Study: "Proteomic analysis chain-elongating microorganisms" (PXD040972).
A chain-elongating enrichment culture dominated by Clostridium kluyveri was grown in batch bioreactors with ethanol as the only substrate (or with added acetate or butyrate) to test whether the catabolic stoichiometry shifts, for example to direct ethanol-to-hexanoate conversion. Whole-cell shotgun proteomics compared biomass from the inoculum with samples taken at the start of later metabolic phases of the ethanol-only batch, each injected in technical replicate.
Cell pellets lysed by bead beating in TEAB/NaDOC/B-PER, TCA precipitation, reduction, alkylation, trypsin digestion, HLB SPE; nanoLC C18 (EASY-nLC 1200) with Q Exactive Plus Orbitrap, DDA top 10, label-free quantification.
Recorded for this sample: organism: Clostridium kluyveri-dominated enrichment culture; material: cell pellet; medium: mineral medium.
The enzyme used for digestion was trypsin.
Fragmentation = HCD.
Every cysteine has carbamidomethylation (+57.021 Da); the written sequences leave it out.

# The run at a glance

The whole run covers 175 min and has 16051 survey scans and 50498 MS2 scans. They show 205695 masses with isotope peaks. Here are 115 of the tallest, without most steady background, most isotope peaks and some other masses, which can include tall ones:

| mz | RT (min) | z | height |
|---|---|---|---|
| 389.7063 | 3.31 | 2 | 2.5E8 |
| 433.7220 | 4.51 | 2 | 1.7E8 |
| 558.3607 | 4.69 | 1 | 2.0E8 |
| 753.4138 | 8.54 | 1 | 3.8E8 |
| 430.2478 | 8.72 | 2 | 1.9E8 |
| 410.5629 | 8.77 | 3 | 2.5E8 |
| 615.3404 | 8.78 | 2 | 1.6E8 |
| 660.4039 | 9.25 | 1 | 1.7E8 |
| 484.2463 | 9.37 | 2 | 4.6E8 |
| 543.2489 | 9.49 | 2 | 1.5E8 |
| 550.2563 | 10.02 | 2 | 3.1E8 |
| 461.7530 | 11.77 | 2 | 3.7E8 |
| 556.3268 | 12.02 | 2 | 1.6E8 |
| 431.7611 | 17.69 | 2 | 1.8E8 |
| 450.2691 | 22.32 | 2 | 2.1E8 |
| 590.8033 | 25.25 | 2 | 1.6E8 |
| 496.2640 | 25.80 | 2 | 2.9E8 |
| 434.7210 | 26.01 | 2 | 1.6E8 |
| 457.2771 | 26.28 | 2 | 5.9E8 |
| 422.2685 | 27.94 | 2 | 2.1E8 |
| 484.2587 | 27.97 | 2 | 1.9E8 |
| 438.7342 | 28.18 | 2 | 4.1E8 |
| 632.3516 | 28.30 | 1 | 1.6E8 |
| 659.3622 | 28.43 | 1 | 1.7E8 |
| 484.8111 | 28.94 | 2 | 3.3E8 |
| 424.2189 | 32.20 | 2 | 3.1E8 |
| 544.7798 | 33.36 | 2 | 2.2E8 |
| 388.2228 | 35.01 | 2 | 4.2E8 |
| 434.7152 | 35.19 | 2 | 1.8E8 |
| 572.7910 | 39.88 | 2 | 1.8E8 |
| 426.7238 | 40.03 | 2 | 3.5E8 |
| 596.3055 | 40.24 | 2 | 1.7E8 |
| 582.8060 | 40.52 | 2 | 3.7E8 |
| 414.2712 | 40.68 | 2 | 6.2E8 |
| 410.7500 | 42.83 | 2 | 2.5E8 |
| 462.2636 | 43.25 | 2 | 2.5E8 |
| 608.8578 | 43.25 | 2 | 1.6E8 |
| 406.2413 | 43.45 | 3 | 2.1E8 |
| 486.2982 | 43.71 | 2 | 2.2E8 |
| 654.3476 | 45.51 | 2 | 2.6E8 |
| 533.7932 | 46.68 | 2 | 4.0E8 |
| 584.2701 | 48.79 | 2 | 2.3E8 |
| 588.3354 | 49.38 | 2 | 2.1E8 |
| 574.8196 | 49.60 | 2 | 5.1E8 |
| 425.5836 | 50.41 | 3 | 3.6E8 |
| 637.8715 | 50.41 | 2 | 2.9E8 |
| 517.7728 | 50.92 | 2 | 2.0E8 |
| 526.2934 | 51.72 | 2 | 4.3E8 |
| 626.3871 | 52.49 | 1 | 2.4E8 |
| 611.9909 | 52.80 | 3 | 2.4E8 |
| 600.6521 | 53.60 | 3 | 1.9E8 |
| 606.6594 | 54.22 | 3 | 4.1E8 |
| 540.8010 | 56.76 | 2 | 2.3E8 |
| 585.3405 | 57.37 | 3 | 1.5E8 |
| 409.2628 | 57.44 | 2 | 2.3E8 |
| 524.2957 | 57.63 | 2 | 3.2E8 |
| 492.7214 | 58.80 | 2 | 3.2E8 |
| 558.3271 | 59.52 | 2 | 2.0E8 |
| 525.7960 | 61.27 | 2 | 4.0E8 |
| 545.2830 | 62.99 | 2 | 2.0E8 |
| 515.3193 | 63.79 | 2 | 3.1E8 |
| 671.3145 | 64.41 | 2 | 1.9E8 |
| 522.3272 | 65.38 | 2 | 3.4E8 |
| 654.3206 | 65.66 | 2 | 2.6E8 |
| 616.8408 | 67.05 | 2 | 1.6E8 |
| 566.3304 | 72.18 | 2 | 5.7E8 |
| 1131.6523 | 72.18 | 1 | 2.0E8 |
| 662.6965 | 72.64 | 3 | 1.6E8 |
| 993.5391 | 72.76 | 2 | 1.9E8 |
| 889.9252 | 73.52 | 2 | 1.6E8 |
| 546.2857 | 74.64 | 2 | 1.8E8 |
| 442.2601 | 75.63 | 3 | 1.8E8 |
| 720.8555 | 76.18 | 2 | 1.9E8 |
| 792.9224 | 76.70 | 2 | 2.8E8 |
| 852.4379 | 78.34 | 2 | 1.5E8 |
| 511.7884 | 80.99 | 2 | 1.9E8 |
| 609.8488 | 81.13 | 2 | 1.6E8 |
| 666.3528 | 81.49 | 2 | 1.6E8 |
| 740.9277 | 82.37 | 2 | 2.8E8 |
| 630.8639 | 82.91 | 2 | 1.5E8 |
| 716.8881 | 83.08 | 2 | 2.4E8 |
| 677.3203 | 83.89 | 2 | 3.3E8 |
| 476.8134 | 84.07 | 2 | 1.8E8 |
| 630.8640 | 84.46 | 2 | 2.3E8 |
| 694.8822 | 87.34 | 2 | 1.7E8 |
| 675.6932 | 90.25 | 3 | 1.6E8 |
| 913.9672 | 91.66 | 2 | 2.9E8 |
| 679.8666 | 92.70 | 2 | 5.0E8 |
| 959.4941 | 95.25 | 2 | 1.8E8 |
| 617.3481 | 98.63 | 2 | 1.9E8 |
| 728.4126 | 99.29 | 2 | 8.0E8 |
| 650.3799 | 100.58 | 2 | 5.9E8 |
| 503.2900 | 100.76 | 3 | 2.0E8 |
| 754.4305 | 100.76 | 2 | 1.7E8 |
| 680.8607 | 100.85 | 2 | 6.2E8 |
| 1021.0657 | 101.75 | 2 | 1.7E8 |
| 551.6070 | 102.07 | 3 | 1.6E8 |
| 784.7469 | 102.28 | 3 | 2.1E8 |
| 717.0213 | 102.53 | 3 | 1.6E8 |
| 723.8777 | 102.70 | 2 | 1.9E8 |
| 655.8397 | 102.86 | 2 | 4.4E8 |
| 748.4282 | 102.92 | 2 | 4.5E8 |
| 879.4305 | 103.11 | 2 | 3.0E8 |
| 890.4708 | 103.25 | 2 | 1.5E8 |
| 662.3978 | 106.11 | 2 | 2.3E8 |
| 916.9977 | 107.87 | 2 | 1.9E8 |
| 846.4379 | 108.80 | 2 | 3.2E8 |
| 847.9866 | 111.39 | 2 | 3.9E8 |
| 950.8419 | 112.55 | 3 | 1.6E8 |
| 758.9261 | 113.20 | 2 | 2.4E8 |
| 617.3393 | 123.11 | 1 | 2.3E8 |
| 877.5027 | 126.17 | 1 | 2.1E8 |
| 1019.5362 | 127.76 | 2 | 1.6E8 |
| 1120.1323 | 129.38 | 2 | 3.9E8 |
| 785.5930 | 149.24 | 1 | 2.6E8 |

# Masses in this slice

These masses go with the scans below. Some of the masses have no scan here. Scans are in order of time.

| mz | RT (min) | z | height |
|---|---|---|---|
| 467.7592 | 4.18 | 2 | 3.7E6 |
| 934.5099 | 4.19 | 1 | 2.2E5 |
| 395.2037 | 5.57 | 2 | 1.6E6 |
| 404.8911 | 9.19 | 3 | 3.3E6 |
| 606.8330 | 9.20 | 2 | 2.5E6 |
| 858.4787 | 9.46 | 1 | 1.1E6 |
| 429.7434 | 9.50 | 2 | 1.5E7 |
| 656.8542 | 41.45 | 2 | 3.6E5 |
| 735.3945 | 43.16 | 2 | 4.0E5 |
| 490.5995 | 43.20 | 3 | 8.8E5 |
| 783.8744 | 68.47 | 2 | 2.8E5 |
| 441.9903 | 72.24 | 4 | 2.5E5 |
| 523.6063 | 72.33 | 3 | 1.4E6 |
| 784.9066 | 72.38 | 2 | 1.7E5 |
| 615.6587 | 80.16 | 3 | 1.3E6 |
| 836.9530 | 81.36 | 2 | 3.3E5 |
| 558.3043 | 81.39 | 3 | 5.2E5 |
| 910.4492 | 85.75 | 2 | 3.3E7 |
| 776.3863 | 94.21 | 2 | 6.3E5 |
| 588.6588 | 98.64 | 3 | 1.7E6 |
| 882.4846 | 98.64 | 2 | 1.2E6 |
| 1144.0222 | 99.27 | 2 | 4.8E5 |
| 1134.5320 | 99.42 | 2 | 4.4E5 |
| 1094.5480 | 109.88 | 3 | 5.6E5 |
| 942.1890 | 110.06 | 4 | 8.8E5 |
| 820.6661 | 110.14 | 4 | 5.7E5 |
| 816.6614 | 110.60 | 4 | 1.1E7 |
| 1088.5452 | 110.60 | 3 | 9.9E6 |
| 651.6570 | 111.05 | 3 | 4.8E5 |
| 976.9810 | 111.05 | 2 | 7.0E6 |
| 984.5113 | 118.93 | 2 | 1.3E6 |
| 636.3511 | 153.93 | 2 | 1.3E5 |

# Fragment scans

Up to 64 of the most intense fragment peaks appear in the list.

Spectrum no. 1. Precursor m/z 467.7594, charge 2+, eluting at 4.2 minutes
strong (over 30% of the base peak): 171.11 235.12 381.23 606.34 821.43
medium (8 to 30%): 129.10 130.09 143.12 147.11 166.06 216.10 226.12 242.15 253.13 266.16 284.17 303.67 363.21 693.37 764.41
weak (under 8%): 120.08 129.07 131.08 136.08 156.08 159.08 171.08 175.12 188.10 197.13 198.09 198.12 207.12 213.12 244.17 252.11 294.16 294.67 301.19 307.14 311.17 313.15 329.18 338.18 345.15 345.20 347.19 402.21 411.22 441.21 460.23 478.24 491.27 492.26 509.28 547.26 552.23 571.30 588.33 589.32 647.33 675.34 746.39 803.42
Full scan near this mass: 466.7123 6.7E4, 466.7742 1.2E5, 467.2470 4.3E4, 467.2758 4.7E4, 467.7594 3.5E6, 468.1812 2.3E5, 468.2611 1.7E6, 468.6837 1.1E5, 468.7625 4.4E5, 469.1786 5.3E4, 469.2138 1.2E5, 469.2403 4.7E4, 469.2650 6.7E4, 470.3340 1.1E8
Fragment annotation: 147.11: y1; 284.17: y2; 381.23: y3; 509.28: y4; 606.34: y5; 303.67: y5^2+; 693.37: y6; 347.19: y6^2+; 764.41: y7; 821.43: y8; 411.22: y8^2+; 171.11: b2; 242.15: b3; 329.18: b4; 129.10: y1-H2O; 130.09: y1-NH3; 266.16: y2-H2O; 363.21: y3-H2O; 491.27: y4-H2O; 492.26: y4-NH3; 338.18: y6-H2O^2+; 746.39: y7-H2O; 803.42: y8-H2O; 402.21: y8-H2O^2+; 311.17: b4-H2O; 143.12: a2; 301.19: a4; 129.07: int(GA); 131.08: int(AS-CO); 159.08: int(AS); 198.09: int(GAS-H2O); 198.12: int(PQ-CO); 207.12: int(PH-CO); 216.10: int(GAS); 226.12: int(PQ); 235.12: int(PH); 313.15: int(SPQ); 460.23: int(PQPH)
Peptide: IGASPQPHK (0.99)

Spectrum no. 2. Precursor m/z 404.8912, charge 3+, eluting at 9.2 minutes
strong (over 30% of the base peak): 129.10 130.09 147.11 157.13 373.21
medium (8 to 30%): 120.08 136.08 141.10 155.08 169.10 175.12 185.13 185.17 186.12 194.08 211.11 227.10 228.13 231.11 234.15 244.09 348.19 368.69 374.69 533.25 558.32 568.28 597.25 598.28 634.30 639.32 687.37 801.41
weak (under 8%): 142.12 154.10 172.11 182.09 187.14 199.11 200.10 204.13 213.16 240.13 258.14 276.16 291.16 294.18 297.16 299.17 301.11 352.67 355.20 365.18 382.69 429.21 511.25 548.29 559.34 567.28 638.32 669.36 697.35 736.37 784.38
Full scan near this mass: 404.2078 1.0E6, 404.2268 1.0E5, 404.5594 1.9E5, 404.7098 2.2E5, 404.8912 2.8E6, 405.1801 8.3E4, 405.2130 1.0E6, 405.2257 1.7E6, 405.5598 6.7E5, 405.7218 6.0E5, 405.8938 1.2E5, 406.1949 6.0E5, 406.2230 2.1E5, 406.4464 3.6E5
Fragment annotation: 147.11: y1; 276.16: y2; 373.21: y3; 558.32: y5; 687.37: y6; 801.41: y7; 228.13: b2; 299.17: b3; 129.10: y1-H2O; 130.09: y1-NH3; 258.14: y2-H2O; 355.20: y3-H2O; 669.36: y6-H2O; 784.38: y7-NH3; 548.29: y10-H2O^2+; 211.11: b2-NH3; 638.32: b6-NH3; 429.21: int(NEGK)
Peptide: VQALNEGKPEK (0.99)

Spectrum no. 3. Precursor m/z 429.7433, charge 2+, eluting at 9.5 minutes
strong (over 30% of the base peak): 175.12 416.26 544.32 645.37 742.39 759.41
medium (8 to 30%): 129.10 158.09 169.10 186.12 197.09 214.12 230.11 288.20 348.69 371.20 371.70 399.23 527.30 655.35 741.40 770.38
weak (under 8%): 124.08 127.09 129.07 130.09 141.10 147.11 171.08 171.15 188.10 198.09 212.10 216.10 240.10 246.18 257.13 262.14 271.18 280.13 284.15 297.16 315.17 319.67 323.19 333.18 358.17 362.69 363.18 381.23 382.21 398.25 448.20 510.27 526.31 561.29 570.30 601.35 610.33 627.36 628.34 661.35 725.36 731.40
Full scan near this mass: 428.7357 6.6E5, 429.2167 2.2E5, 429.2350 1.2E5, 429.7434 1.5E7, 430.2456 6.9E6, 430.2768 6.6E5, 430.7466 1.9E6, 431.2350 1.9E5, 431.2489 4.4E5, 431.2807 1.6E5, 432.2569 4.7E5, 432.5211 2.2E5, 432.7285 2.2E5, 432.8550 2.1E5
Fragment annotation: 175.12: y1; 288.20: y2; 416.26: y3; 544.32: y4; 645.37: y5; 323.19: y5^2+; 759.41: y6; 214.12: b2; 315.17: b3; 158.09: y1-NH3; 271.18: y2-NH3; 398.25: y3-H2O; 399.23: y3-NH3; 526.31: y4-H2O; 527.30: y4-NH3; 627.36: y5-H2O; 628.34: y5-NH3; 741.40: y6-H2O; 742.39: y6-NH3; 371.20: y6-H2O^2+; 371.70: y6-NH3^2+; 197.09: b2-NH3; 297.16: b3-H2O; 186.12: a2; 188.10: int(NT-CO); 198.09: int(NT-H2O); 212.10: int(TQ-H2O); 216.10: int(NT); 230.11: int(TQ); 257.13: int(QQ); 358.17: int(TQQ)
Peptide: VNTQQLR (0.98)

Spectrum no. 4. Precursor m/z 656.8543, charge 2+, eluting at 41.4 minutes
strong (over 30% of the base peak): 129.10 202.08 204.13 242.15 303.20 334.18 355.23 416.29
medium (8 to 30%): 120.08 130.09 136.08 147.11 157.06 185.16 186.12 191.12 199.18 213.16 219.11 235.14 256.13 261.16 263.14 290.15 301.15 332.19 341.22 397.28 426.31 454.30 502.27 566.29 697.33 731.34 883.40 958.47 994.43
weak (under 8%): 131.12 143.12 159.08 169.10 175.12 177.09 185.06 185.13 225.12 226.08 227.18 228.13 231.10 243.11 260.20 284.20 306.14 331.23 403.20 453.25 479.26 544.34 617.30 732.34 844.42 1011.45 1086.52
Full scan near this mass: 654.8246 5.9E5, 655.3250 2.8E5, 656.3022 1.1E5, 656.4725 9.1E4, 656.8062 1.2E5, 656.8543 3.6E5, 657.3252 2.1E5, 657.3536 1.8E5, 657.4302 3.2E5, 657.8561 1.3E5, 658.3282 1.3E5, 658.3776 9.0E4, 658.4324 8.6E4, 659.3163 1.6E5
Fragment annotation: 175.12: y1; 403.20: y3; 502.27: y4; 617.30: y5; 731.34: y6; 844.42: y7; 958.47: y8; 1086.52: y9; 227.18: b2; 355.23: b3; 199.18: a2
Peptide: LLQNINDVNNR (0.99)

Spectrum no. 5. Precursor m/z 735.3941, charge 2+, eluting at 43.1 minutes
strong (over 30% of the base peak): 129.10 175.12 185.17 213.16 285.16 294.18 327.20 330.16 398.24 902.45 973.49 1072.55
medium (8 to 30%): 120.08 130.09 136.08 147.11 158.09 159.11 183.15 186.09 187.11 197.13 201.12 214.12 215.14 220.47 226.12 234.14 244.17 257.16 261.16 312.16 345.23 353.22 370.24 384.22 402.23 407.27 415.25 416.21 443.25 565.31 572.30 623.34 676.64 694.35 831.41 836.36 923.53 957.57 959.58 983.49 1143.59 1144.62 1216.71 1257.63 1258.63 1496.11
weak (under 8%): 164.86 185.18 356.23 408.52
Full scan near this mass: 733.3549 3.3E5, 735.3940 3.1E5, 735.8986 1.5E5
Fragment annotation: 175.12: y1; 565.31: y4; 694.35: y5; 831.41: y6; 416.21: y6^2+; 902.45: y7; 973.49: y8; 1072.55: y9; 1143.59: y10; 572.30: y10^2+; 1257.63: y11; 213.16: b2; 327.20: b3; 398.24: b4; 158.09: y1-NH3; 185.17: a2; 370.24: a4; 186.09: int(NA); 214.12: int(VN); 285.16: int(VNA); 384.22: int(VNAV); 136.08: imm(Y); 1258.63: y11 M+1
Peptide: IVNAVAAHEIYNR (0.99)

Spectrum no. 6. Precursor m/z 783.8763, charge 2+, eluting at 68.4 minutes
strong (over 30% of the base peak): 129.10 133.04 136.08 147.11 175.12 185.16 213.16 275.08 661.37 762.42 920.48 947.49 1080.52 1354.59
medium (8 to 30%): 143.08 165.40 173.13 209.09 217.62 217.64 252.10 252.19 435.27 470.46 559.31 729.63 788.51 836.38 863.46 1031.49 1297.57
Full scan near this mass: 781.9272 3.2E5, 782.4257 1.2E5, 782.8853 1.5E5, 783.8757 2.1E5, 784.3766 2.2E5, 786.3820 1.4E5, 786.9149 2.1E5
Fragment annotation: 175.12: y1; 435.27: y3; 661.37: y5; 762.42: y6; 863.46: y7; 920.48: y8; 1080.52: y9; 1297.57: y11; 1354.59: y12; 213.16: b2; 185.16: a2; 275.08: int(GGC); 133.04: imm(C(cam))
Peptide: VLGGCCGTTPEFIR (0.99)

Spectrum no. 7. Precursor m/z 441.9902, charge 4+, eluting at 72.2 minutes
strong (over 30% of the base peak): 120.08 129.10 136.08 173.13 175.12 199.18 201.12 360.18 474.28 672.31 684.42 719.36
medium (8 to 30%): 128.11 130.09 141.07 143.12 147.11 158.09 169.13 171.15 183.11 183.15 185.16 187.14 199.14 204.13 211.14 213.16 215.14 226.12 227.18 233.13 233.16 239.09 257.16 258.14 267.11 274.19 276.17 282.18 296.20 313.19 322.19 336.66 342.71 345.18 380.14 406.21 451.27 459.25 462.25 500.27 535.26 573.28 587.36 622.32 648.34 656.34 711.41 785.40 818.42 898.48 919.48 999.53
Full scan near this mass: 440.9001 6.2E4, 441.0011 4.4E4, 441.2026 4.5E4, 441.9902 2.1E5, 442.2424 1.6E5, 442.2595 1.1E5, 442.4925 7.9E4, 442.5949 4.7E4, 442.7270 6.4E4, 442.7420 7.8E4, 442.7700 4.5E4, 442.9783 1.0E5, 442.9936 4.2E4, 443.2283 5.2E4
Fragment annotation: 175.12: y1; 322.19: y2; 459.25: y3; 622.32: y4; 719.36: y5; 360.18: y5^2+; 818.42: y6; 919.48: y7; 276.17: b2; 648.34: b6; 158.09: y1-NH3; 345.18: int(KSE); 120.08: imm(F); 136.08: imm(Y)
Peptide: FKSEGVVVTVPYHFR (0.99)
Likely interfering peptide: ILVTLLHEMQK [z=3] - 147.11: y1; 227.18: b2; 406.21: y3; 535.26: y4; 672.31: y5; 785.40: y6; 898.48: y7; 999.53: y8

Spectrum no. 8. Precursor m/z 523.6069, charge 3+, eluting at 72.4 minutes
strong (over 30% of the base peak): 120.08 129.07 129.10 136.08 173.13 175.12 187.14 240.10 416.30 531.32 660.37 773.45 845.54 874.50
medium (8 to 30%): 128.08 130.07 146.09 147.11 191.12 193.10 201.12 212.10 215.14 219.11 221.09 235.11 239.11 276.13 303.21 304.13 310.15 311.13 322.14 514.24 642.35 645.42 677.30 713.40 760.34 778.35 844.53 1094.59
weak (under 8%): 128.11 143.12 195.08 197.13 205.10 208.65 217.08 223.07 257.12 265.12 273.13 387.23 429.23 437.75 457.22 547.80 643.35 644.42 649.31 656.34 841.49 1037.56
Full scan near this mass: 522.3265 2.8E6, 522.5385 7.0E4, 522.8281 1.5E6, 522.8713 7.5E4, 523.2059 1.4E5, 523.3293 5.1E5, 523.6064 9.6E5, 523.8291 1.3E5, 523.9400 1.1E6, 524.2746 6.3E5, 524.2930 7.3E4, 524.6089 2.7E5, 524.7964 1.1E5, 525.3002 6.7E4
Fragment annotation: 175.12: y1; 303.21: y2; 416.30: y3; 208.65: y3^2+; 531.32: y4; 660.37: y5; 773.45: y6; 387.23: y6^2+; 874.50: y7; 437.75: y7^2+; 1037.56: y8; 1094.59: y9; 547.80: y9^2+; 257.12: b2; 642.35: y5-H2O; 643.35: y5-NH3; 239.11: b2-H2O; 240.10: b2-NH3; 310.15: b3-H2O; 311.13: b3-NH3; 457.22: b4-H2O; 514.24: b5-H2O; 677.30: b6-H2O; 778.35: b7-H2O; 187.14: int(TI-CO); 191.12: int(AF-CO); 193.10: int(GY-CO); 197.13: int(TI-H2O); 205.10: int(FG); 215.14: int(TI); 219.11: int(AF); 221.09: int(GY); 265.12: int(YT); 276.13: int(AFG); 304.13: int(GYT-H2O); 322.14: int(GYT); 120.08: imm(F); 136.08: imm(Y)
Peptide: QQAFGYTIEDLKR (0.99)

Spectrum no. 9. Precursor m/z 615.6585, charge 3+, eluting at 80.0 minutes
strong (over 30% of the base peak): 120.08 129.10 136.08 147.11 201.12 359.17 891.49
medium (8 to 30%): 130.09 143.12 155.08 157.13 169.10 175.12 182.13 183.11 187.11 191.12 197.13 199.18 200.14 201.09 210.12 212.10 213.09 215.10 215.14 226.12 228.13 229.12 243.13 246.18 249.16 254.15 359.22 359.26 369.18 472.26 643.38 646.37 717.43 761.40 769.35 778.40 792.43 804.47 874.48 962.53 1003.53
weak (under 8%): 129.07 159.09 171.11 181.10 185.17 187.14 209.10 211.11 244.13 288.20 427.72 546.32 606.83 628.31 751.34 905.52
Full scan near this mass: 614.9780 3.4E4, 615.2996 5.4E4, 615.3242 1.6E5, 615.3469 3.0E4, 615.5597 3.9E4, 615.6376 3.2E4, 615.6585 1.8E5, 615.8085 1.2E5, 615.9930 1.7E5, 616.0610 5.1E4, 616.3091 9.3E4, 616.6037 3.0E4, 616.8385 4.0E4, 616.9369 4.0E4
Fragment annotation: 147.11: y1; 246.18: y2; 359.26: y3; 717.43: y6; 359.22: y6^2+; 804.47: y7; 891.49: y8; 962.53: y9; 769.35: b6; 129.10: y1-H2O; 130.09: y1-NH3; 751.34: b6-H2O; 359.17: int(PNF); 120.08: imm(F); 136.08: imm(Y)
Peptide: FDKYTNLASSPNFIVK selected as M+1 (0.99)

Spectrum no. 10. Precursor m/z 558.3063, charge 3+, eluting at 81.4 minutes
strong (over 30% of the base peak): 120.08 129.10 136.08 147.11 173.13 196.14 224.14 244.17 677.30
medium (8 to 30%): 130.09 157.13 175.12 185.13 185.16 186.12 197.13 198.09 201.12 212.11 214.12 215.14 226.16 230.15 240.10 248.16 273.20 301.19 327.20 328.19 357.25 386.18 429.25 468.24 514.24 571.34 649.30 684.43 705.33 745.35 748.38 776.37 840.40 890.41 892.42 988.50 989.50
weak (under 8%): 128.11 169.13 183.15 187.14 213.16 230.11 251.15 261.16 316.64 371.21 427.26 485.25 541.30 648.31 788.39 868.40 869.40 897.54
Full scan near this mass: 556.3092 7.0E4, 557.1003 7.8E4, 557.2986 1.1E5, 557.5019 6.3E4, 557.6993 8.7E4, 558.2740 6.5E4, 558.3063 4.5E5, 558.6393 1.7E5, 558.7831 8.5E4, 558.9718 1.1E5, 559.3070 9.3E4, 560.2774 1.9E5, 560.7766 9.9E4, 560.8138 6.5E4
Fragment annotation: 147.11: y1; 244.17: y2; 357.25: y3; 571.34: y5; 684.43: y6; 897.54: y8; 386.18: b4; 514.24: b5; 677.30: b6; 776.37: b7; 890.41: b8; 129.10: y1-H2O; 130.09: y1-NH3; 226.16: y2-H2O; 649.30: a6; 748.38: a7; 327.20: int(NVI); 328.19: int(IVD); 427.26: int(VIVD); 136.08: imm(Y)
Peptide: GRGDQYVNVIVDIPK (0.99)

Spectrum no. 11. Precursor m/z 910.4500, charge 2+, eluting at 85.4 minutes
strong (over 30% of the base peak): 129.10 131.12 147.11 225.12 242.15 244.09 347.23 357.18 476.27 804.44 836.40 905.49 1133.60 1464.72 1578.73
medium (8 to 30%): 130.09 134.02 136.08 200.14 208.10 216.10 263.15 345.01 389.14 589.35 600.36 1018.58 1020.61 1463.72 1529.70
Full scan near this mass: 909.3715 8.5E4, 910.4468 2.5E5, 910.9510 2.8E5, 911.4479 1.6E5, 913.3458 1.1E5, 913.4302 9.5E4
Fragment annotation: nothing assigned
Peptide: no peptide assigned

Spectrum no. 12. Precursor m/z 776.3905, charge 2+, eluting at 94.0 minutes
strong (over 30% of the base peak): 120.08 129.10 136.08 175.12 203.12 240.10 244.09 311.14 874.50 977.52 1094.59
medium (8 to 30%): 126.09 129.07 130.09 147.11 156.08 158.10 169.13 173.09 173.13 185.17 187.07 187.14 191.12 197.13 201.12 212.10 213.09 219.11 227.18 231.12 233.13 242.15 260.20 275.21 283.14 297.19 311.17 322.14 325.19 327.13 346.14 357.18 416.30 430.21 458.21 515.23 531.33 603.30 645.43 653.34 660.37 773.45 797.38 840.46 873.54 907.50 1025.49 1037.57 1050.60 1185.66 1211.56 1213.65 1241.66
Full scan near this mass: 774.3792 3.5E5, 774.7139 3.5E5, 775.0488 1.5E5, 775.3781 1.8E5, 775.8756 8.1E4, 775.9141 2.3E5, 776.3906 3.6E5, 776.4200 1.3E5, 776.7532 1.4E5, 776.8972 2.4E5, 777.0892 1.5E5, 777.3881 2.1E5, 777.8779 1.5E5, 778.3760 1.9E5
Relative to scan 8, this peptide measures about 17.03 Da lighter. Shared peaks include that scan's y1, y3, y4, y5, y6, y7, y8 and y9. Shifted by that mass: scan 8's b2 to 240.10.
Fragment annotation: 175.12: y1; 416.30: y3; 531.33: y4; 660.37: y5; 773.45: y6; 874.50: y7; 1037.57: y8; 1094.59: y9; 1241.66: y10; 240.10: b2; 311.14: b3; 458.21: b4; 515.23: b5; 212.10: a2; 283.14: a3; 430.21: a4; 191.12: int(AF-CO); 219.11: int(AF); 322.14: int(GYT); 120.08: imm(F); 136.08: imm(Y)
Peptide: [-17.0265]-QQAFGYTIEDLKR (0.99)

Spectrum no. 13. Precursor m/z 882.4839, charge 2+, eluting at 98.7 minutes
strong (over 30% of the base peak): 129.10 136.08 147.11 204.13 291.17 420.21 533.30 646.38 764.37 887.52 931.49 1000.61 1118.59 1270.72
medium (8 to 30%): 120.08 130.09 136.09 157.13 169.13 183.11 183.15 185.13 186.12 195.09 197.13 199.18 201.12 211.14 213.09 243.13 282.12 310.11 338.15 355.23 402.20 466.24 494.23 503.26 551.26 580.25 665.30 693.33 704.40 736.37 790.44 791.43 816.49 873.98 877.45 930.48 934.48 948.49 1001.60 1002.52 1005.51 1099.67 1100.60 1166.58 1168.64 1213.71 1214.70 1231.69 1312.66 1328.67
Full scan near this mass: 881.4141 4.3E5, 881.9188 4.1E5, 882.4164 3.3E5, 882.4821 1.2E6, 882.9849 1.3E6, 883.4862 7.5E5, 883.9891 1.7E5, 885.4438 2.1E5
Fragment annotation: 147.11: y1; 204.13: y2; 291.17: y3; 420.21: y4; 533.30: y5; 646.38: y6; 816.49: y8; 887.52: y9; 1000.61: y10; 1099.67: y11; 1213.71: y12; 1270.72: y13; 704.40: y14^2+; 185.13: b2; 494.23: b5; 551.26: b6; 665.30: b7; 764.37: b8; 877.45: b9; 948.49: b10; 1005.51: b11; 503.26: b11^2+; 1118.59: b12; 1231.69: b13; 129.10: y1-H2O; 130.09: y1-NH3; 186.12: y2-H2O; 402.20: y4-H2O; 930.48: b10-H2O; 157.13: a2; 466.24: a5; 736.37: a8; 873.98: parent-NH3^2+; 195.09: int(GH); 243.13: int(LE); 310.11: int(N[+0.9840]GH); 355.23: int(IAGI)
Peptide: ALN[+0.9840]GHGNVIAGIILESGK (0.98)

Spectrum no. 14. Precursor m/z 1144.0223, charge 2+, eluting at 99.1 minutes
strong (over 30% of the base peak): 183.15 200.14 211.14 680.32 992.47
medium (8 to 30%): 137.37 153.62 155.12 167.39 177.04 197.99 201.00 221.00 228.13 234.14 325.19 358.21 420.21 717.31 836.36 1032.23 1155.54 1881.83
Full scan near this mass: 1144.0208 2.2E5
Fragment annotation: 234.14: y2; 420.21: y4; 680.32: y6; 992.47: y9; 1155.54: y10; 228.13: b2; 325.19: b3; 200.14: a2; 183.15: int(IP-CO); 211.14: int(IP); 358.21: int(PIF); 717.31: int(PIFEDD)
Peptide: NIPIFEDDSTYPTNPYGESK (0.90)

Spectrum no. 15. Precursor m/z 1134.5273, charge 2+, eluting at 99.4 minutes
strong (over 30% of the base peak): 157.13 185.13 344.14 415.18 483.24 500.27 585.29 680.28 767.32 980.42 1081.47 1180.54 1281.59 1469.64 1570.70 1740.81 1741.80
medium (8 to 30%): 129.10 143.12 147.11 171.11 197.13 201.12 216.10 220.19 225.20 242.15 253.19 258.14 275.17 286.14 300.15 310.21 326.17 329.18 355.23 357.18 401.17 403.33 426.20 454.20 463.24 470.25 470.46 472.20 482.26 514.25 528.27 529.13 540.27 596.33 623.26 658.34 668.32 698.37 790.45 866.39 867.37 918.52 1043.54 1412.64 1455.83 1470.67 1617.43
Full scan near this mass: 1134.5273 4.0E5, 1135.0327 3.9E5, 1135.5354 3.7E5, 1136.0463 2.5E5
Fragment annotation: 147.11: y1; 275.17: y2; 463.24: y4; 623.26: y5; 680.28: y6; 767.32: y7; 866.39: y8; 980.42: y9; 1081.47: y10; 1180.54: y11; 1281.59: y12; 1412.64: y13; 1469.64: y14; 1570.70: y15; 1740.81: y17; 185.13: b2; 300.15: b3; 415.18: b4; 528.27: b5; 585.29: b6; 698.37: b7; 129.10: y1-H2O; 258.14: y2-NH3; 157.13: a2; 500.27: a5; 143.12: int(IG-CO); 171.11: int(IG); 201.12: int(TV); 216.10: int(TN); 286.14: int(DIG); 329.18: int(GITG); 344.14: int(LDD); 401.17: int(DDIG)
Peptide: ALDDIGITGMTVTNVSGCGMQK (0.90)

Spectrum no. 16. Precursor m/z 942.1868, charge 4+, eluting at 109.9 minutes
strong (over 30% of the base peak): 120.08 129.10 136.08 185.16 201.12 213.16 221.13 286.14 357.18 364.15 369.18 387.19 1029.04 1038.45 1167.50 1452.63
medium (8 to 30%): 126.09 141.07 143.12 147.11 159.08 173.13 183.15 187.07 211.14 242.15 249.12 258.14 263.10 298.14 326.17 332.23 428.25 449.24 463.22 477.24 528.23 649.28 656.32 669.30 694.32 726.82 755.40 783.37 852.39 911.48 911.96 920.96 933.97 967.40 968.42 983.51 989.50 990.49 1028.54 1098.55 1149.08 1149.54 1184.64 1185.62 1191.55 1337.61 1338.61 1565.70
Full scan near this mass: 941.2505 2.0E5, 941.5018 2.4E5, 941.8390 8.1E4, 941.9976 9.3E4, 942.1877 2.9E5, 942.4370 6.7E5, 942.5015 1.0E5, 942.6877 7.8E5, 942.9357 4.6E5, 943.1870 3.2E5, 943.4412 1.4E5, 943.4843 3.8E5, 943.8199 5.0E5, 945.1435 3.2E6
Fragment annotation: 147.11: y1; 332.23: y3; 694.32: y6; 852.39: y8; 967.40: y9; 1038.45: y10; 1167.50: y11; 1337.61: y13; 669.30: y13^2+; 1452.63: y14; 726.82: y14^2+; 1565.70: y15; 783.37: y15^2+; 187.07: b2; 286.14: b3; 387.19: b4; 649.28: b6; 129.10: y1-H2O; 369.18: b4-H2O; 159.08: a2; 258.14: a3; 326.17: int(DLP); 364.15: int(TFD); 463.22: int(DVTF); 477.24: int(TFDL); 528.23: int(PIDSD); 656.32: int(PIDSDK); 120.08: imm(F); 136.08: imm(Y); 1338.61: y13 M+1
Peptide: ADVTFDLPIDSDKVYASDFTLN[+0.9840]GIEADSASCDGKK (0.90)

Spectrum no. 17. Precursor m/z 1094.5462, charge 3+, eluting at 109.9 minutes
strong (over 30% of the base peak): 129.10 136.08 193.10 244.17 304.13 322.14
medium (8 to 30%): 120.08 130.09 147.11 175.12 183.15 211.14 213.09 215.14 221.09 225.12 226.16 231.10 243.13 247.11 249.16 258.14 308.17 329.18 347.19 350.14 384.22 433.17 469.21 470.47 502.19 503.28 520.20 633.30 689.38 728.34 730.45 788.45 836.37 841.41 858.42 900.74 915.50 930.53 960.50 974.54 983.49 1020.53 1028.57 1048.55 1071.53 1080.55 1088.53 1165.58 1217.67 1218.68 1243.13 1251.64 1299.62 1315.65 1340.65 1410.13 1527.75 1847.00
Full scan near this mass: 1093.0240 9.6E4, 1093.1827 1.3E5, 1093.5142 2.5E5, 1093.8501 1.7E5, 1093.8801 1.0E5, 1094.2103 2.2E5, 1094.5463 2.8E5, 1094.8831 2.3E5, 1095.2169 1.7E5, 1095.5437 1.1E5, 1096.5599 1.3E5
Fragment annotation: 147.11: y1; 244.17: y2; 503.28: y5; 689.38: y7; 788.45: y8; 974.54: y10; 1217.67: y12; 221.09: b2; 322.14: b3; 129.10: y1-H2O; 130.09: y1-NH3; 226.16: y2-H2O; 384.22: y4-H2O; 1071.53: y20-NH3^2+; 304.13: b3-H2O; 433.17: b4-H2O; 520.20: b5-H2O; 633.30: b6-H2O; 193.10: a2; 213.09: int(TE-H2O); 215.14: int(TI); 231.10: int(TE); 247.11: int(VM[+15.9949]); 258.14: int(VTG); 308.17: int(IGH); 136.08: imm(Y); 1218.68: y12 M+1
Peptide: GYTESLQQTIGHIVM[+15.9949]ICDKDSVVSVTGTPK selected as M+2 (0.70); else GYTESLQQ[+0.9840]TIGHIVM[+15.9949]ICDKDSVVSVTGTPK selected as M+1 (0.15)
Either deamidation, or the instrument picked a heavier isotope.

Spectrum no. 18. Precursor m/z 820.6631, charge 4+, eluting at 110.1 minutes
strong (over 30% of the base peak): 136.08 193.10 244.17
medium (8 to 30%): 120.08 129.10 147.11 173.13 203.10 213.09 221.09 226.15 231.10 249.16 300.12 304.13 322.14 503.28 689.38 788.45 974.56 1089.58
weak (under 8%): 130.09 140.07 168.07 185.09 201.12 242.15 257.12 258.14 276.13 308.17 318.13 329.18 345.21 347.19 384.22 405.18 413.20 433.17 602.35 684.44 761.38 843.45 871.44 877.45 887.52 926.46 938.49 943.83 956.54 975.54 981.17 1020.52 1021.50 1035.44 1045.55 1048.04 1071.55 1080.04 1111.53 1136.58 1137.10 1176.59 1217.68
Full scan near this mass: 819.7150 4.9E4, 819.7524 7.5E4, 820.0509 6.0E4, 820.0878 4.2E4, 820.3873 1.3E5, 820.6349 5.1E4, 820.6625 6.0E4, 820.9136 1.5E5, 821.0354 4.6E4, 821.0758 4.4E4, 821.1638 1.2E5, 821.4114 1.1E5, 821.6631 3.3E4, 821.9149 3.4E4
Fragment annotation: 147.11: y1; 244.17: y2; 345.21: y3; 503.28: y5; 602.35: y6; 689.38: y7; 788.45: y8; 887.52: y9; 974.56: y10; 1089.58: y11; 1217.68: y12; 926.46: y17^2+; 1080.04: y20^2+; 1136.58: y21^2+; 943.83: y26^3+; 1020.52: y28^3+; 221.09: b2; 322.14: b3; 129.10: y1-H2O; 130.09: y1-NH3; 226.15: y2-H2O; 384.22: y4-H2O; 956.54: y10-H2O; 1048.04: y20-CH4SO^2+; 304.13: b3-H2O; 433.17: b4-H2O; 193.10: a2; 173.13: int(SL-CO); 201.12: int(SL); 203.10: int(TE-CO); 213.09: int(TE-H2O); 231.10: int(TE); 242.15: int(LQ); 257.12: int(QQ); 258.14: int(VTG); 300.12: int(TES-H2O); 308.17: int(IGH); 318.13: int(TES); 329.18: int(SLQ); 136.08: imm(Y)
Peptide: GYTESLQQTIGHIVM[+15.9949]ICDKDSVVSVTGTPK (0.99)

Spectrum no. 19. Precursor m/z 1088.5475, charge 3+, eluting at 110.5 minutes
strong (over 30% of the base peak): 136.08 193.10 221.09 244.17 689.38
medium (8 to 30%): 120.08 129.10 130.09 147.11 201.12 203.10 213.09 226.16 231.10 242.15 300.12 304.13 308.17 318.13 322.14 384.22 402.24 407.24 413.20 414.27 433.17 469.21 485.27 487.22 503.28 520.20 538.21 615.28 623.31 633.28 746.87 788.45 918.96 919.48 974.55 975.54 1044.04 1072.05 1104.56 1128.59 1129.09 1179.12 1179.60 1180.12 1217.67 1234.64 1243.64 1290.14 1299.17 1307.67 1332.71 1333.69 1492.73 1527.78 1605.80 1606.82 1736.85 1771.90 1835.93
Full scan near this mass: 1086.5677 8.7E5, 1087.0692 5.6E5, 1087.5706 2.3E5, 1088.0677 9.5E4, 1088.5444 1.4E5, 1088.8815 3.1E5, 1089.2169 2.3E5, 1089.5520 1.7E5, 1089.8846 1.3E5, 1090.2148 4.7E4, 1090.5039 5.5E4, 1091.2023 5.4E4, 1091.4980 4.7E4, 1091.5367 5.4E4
Against scan 18, this peptide measures about 16.00 Da lighter. Recurring here: scan 18's b3, y1, y2, y5, y7, y8, y10 and y12. Shifted by that mass, divided by the ion's charge: that scan's y20^2+ to 1072.05, y21^2+ to 1128.59.
Fragment annotation: 147.11: y1; 244.17: y2; 402.24: y4; 503.28: y5; 689.38: y7; 788.45: y8; 974.55: y10; 1217.67: y12; 1332.71: y13; 1492.73: y14; 746.87: y14^2+; 1605.80: y15; 1736.85: y16; 1835.93: y17; 1072.05: y20^2+; 1128.59: y21^2+; 1179.12: y22^2+; 221.09: b2; 322.14: b3; 538.21: b5; 1527.78: b14; 1771.90: b16; 129.10: y1-H2O; 130.09: y1-NH3; 226.16: y2-H2O; 384.22: y4-H2O; 485.27: y5-H2O; 1234.64: y23-NH3^2+; 304.13: b3-H2O; 433.17: b4-H2O; 520.20: b5-H2O; 633.28: b6-H2O; 193.10: a2; 201.12: int(SL); 203.10: int(TE-CO); 213.09: int(TE-H2O); 231.10: int(TE); 242.15: int(LQ); 300.12: int(TES-H2O); 308.17: int(IGH); 318.13: int(TES); 407.24: int(GHIV); 136.08: imm(Y); 1129.09: y21^2+ M+1
Peptide: GYTESLQQTIGHIVMICDKDSVVSVTGTPK (0.99)

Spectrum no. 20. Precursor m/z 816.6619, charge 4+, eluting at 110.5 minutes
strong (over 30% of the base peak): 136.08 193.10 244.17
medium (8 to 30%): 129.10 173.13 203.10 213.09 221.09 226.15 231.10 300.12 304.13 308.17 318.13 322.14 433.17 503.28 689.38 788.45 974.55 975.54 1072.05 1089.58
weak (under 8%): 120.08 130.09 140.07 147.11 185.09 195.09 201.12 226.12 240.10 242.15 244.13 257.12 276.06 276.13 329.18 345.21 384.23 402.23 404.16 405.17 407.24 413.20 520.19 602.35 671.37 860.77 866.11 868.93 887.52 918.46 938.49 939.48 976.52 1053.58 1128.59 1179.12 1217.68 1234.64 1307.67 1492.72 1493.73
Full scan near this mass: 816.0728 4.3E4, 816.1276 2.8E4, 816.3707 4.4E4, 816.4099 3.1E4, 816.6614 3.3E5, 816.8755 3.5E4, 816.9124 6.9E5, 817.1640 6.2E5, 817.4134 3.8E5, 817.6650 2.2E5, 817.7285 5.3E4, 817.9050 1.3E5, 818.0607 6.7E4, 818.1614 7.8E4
Same neutral mass as scan 19, in a different charge state and at about the same time. Shared peaks include scan 19's y7, y8, y10, y12, y14, y20^2+, y21^2+ and y22^2+.
Fragment annotation: 147.11: y1; 244.17: y2; 345.21: y3; 402.23: y4; 503.28: y5; 602.35: y6; 689.38: y7; 788.45: y8; 887.52: y9; 974.55: y10; 1089.58: y11; 1217.68: y12; 1492.72: y14; 868.93: y16^2+; 918.46: y17^2+; 1072.05: y20^2+; 1128.59: y21^2+; 1179.12: y22^2+; 938.49: y26^3+; 221.09: b2; 322.14: b3; 129.10: y1-H2O; 130.09: y1-NH3; 226.15: y2-H2O; 384.23: y4-H2O; 671.37: y7-H2O; 1234.64: y23-NH3^2+; 304.13: b3-H2O; 433.17: b4-H2O; 193.10: a2; 173.13: int(SL-CO); 195.09: int(GH); 201.12: int(SL); 203.10: int(TE-CO); 213.09: int(TE-H2O); 231.10: int(TE); 242.15: int(LQ); 244.13: int(DK); 257.12: int(QQ); 276.06: int(CD); 300.12: int(TES-H2O); 308.17: int(IGH); 318.13: int(TES); 329.18: int(SLQ); 404.16: int(CDK); 407.24: int(GHIV); 520.19: int(MICD); 136.08: imm(Y); 1493.73: y14 M+1
Peptide: GYTESLQQTIGHIVMICDKDSVVSVTGTPK (0.99)

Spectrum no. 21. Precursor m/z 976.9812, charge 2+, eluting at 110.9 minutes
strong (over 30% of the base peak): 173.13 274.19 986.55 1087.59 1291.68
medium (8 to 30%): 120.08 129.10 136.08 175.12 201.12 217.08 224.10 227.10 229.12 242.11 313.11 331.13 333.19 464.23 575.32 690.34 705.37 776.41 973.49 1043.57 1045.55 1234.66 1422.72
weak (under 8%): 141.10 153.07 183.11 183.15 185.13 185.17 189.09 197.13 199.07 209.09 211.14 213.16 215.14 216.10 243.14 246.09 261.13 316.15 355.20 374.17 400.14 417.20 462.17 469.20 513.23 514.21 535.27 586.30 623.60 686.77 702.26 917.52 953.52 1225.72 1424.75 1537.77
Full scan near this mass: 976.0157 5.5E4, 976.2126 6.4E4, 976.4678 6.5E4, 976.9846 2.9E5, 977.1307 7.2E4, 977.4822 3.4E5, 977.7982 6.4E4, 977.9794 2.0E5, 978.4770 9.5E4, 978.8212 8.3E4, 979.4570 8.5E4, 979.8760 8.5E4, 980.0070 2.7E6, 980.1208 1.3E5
Fragment annotation: 175.12: y1; 333.19: y3; 464.23: y4; 535.27: y5; 705.37: y7; 776.41: y8; 986.55: y10; 1087.59: y11; 1234.66: y12; 1291.68: y13; 1422.72: y14; 201.12: b2; 316.15: b3; 417.20: b4; 183.11: b2-H2O; 513.23: b5-H2O; 514.21: b5-NH3; 173.13: a2; 183.15: int(PL-CO); 185.13: int(LA); 189.09: int(DT-CO); 199.07: int(DT-H2O); 211.14: int(PL); 216.10: int(TN); 217.08: int(DT); 229.12: int(ID); 246.09: int(NM); 313.11: int(DTN-H2O); 331.13: int(DTN); 462.17: int(DTNM); 120.08: imm(F)
Peptide: SIDTNMGFTPLAGLAMGTR (0.99)

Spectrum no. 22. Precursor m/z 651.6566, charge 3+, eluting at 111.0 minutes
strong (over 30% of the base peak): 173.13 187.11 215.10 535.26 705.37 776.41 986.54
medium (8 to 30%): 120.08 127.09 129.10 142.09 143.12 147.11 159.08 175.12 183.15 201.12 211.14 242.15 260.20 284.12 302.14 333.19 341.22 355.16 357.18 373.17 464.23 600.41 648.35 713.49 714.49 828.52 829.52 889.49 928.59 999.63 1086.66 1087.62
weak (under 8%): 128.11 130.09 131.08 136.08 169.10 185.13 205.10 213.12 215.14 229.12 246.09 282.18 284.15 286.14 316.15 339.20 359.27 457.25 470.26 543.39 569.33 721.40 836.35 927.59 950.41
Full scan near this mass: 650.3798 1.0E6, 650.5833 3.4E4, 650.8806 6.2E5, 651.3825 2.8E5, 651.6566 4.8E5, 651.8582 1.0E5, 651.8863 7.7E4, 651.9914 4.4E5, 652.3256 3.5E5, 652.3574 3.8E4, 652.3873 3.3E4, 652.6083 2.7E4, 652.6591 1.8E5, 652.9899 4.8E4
Same neutral mass as scan 21, in a different charge state and at about the same time. Recurring here: that scan's b3, y1, y3, y4, y5, y7, y8 and y10.
Fragment annotation: 175.12: y1; 333.19: y3; 464.23: y4; 535.26: y5; 648.35: y6; 705.37: y7; 776.41: y8; 889.49: y9; 986.54: y10; 201.12: b2; 316.15: b3; 173.13: a2; 242.15: int(LAG); 282.18: int(PLA); 339.20: int(PLAG); 120.08: imm(F)
Peptide: SIDTNMGFTPLAGLAMGTR (0.99)
Likely interfering peptide: DVSAVDLGAIVIK [z=2] - 147.11: y1; 215.10: b2; 260.20: y2; 302.14: b3; 359.27: y3; 373.17: b4; 600.41: y6; 713.49: y7; 828.52: y8; 927.59: y9

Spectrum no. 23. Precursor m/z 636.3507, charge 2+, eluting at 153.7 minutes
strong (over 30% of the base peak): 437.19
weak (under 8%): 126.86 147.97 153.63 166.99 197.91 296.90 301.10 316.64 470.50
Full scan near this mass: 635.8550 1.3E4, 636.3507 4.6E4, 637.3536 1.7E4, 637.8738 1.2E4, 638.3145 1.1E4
Fragment annotation: nothing assigned
Peptide: no reliable match

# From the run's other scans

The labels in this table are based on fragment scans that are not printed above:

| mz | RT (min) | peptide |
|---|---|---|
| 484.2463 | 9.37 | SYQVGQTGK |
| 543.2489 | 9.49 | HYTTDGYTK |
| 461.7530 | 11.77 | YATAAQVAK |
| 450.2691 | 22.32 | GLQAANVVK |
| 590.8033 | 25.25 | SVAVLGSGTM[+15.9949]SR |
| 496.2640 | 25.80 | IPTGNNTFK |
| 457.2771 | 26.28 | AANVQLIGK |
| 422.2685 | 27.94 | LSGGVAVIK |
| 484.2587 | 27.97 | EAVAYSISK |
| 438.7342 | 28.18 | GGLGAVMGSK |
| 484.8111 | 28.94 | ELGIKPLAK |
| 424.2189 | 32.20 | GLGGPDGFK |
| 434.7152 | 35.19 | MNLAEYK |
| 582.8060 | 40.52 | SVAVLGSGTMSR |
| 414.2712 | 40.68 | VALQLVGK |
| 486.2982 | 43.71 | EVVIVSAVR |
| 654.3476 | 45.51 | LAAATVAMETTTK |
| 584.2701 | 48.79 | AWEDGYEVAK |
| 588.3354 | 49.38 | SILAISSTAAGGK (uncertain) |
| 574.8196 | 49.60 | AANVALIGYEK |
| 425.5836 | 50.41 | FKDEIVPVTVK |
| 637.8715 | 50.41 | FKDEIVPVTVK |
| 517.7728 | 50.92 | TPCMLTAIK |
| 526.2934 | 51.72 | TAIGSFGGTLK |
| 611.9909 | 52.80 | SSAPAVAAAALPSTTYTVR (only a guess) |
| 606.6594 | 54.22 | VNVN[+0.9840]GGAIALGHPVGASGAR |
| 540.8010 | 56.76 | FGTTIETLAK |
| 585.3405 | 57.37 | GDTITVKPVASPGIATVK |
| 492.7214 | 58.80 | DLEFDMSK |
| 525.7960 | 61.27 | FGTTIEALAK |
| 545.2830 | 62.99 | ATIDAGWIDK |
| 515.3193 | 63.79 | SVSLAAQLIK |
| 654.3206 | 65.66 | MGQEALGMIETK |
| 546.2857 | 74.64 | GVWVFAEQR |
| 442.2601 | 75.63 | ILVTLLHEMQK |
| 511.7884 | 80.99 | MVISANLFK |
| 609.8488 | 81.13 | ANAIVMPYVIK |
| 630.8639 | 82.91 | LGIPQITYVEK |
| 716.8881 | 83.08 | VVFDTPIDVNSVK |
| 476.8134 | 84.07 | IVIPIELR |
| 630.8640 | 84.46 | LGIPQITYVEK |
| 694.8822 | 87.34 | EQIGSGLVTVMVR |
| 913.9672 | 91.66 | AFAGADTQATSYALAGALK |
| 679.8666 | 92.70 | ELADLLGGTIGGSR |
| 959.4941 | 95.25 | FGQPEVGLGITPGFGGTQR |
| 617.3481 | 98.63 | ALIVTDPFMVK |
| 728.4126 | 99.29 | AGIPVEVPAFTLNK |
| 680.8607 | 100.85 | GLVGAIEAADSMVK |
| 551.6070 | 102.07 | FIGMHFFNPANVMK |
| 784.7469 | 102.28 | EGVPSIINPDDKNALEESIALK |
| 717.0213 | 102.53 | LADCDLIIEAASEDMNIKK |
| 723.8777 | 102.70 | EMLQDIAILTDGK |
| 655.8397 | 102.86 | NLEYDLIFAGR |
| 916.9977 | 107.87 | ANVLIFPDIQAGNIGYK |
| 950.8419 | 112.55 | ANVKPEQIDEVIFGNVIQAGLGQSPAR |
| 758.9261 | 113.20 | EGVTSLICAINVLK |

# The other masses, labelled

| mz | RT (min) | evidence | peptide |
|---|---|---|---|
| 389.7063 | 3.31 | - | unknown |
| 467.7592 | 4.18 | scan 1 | IGASPQPHK |
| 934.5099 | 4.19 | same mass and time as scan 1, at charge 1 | IGASPQPHK |
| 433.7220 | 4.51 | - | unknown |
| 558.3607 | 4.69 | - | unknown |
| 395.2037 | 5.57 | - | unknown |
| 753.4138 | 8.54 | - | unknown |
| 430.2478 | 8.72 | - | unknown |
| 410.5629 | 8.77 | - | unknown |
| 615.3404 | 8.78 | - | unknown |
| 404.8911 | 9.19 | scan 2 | VQALNEGKPEK |
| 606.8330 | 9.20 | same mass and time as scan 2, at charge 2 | VQALNEGKPEK |
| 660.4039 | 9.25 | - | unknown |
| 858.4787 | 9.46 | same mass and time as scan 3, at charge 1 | VNTQQLR |
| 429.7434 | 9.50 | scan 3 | VNTQQLR |
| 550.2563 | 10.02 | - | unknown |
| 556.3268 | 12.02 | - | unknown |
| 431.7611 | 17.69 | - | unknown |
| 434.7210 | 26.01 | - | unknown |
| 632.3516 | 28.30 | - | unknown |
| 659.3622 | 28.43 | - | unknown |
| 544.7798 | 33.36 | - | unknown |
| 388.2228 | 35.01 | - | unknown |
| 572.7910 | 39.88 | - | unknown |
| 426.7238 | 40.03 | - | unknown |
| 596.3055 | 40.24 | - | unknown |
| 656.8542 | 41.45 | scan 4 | LLQNINDVNNR |
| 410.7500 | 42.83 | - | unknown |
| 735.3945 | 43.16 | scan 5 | IVNAVAAHEIYNR |
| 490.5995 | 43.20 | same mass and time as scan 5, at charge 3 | IVNAVAAHEIYNR |
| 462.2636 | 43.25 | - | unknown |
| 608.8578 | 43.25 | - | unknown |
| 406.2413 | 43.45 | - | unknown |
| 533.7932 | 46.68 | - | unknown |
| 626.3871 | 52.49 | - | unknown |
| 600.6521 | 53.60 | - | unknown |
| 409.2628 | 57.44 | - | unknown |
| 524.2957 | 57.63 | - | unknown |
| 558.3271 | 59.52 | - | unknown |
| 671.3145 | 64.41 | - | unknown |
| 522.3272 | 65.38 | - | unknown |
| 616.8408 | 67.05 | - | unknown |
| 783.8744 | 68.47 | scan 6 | VLGGCCGTTPEFIR |
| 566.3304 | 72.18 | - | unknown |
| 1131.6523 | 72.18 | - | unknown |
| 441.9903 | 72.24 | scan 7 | FKSEGVVVTVPYHFR |
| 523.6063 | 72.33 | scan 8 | QQAFGYTIEDLKR |
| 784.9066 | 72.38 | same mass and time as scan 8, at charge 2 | QQAFGYTIEDLKR |
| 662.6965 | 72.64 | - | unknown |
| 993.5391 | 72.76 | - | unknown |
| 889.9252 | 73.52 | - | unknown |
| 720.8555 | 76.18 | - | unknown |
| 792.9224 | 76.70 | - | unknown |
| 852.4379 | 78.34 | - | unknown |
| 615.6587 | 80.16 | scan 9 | FDKYTNLASSPNFIVK selected as M+1 |
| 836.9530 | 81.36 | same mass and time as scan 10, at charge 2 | GRGDQYVNVIVDIPK |
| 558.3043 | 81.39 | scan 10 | GRGDQYVNVIVDIPK |
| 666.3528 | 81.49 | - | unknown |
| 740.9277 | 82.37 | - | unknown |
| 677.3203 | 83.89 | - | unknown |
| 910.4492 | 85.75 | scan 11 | unknown |
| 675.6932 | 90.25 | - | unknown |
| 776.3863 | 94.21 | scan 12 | [-17.0265]-QQAFGYTIEDLKR |
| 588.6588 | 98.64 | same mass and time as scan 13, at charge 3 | ALN[+0.9840]GHGNVIAGIILESGK |
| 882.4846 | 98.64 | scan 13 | ALN[+0.9840]GHGNVIAGIILESGK |
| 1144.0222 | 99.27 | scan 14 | NIPIFEDDSTYPTNPYGESK |
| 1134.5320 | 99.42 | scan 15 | ALDDIGITGMTVTNVSGCGMQK |
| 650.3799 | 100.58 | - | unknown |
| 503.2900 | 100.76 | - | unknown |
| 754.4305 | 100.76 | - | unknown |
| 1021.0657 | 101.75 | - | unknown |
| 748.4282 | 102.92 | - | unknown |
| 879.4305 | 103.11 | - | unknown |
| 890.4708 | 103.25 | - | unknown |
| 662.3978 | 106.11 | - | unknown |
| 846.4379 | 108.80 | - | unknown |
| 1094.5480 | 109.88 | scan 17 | GYTESLQQTIGHIVM[+15.9949]ICDKDSVVSVTGTPK selected as M+2 (uncertain) |
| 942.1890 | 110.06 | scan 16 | ADVTFDLPIDSDKVYASDFTLN[+0.9840]GIEADSASCDGKK |
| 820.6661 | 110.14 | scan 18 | GYTESLQQTIGHIVM[+15.9949]ICDKDSVVSVTGTPK |
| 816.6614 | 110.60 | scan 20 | GYTESLQQTIGHIVMICDKDSVVSVTGTPK |
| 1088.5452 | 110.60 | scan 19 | GYTESLQQTIGHIVMICDKDSVVSVTGTPK |
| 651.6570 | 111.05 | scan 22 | SIDTNMGFTPLAGLAMGTR |
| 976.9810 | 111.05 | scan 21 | SIDTNMGFTPLAGLAMGTR |
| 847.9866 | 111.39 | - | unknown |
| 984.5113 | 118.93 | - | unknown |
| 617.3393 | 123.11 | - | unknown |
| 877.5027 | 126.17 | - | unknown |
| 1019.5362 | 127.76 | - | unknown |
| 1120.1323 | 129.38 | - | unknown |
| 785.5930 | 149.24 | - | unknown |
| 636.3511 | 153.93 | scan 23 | unknown |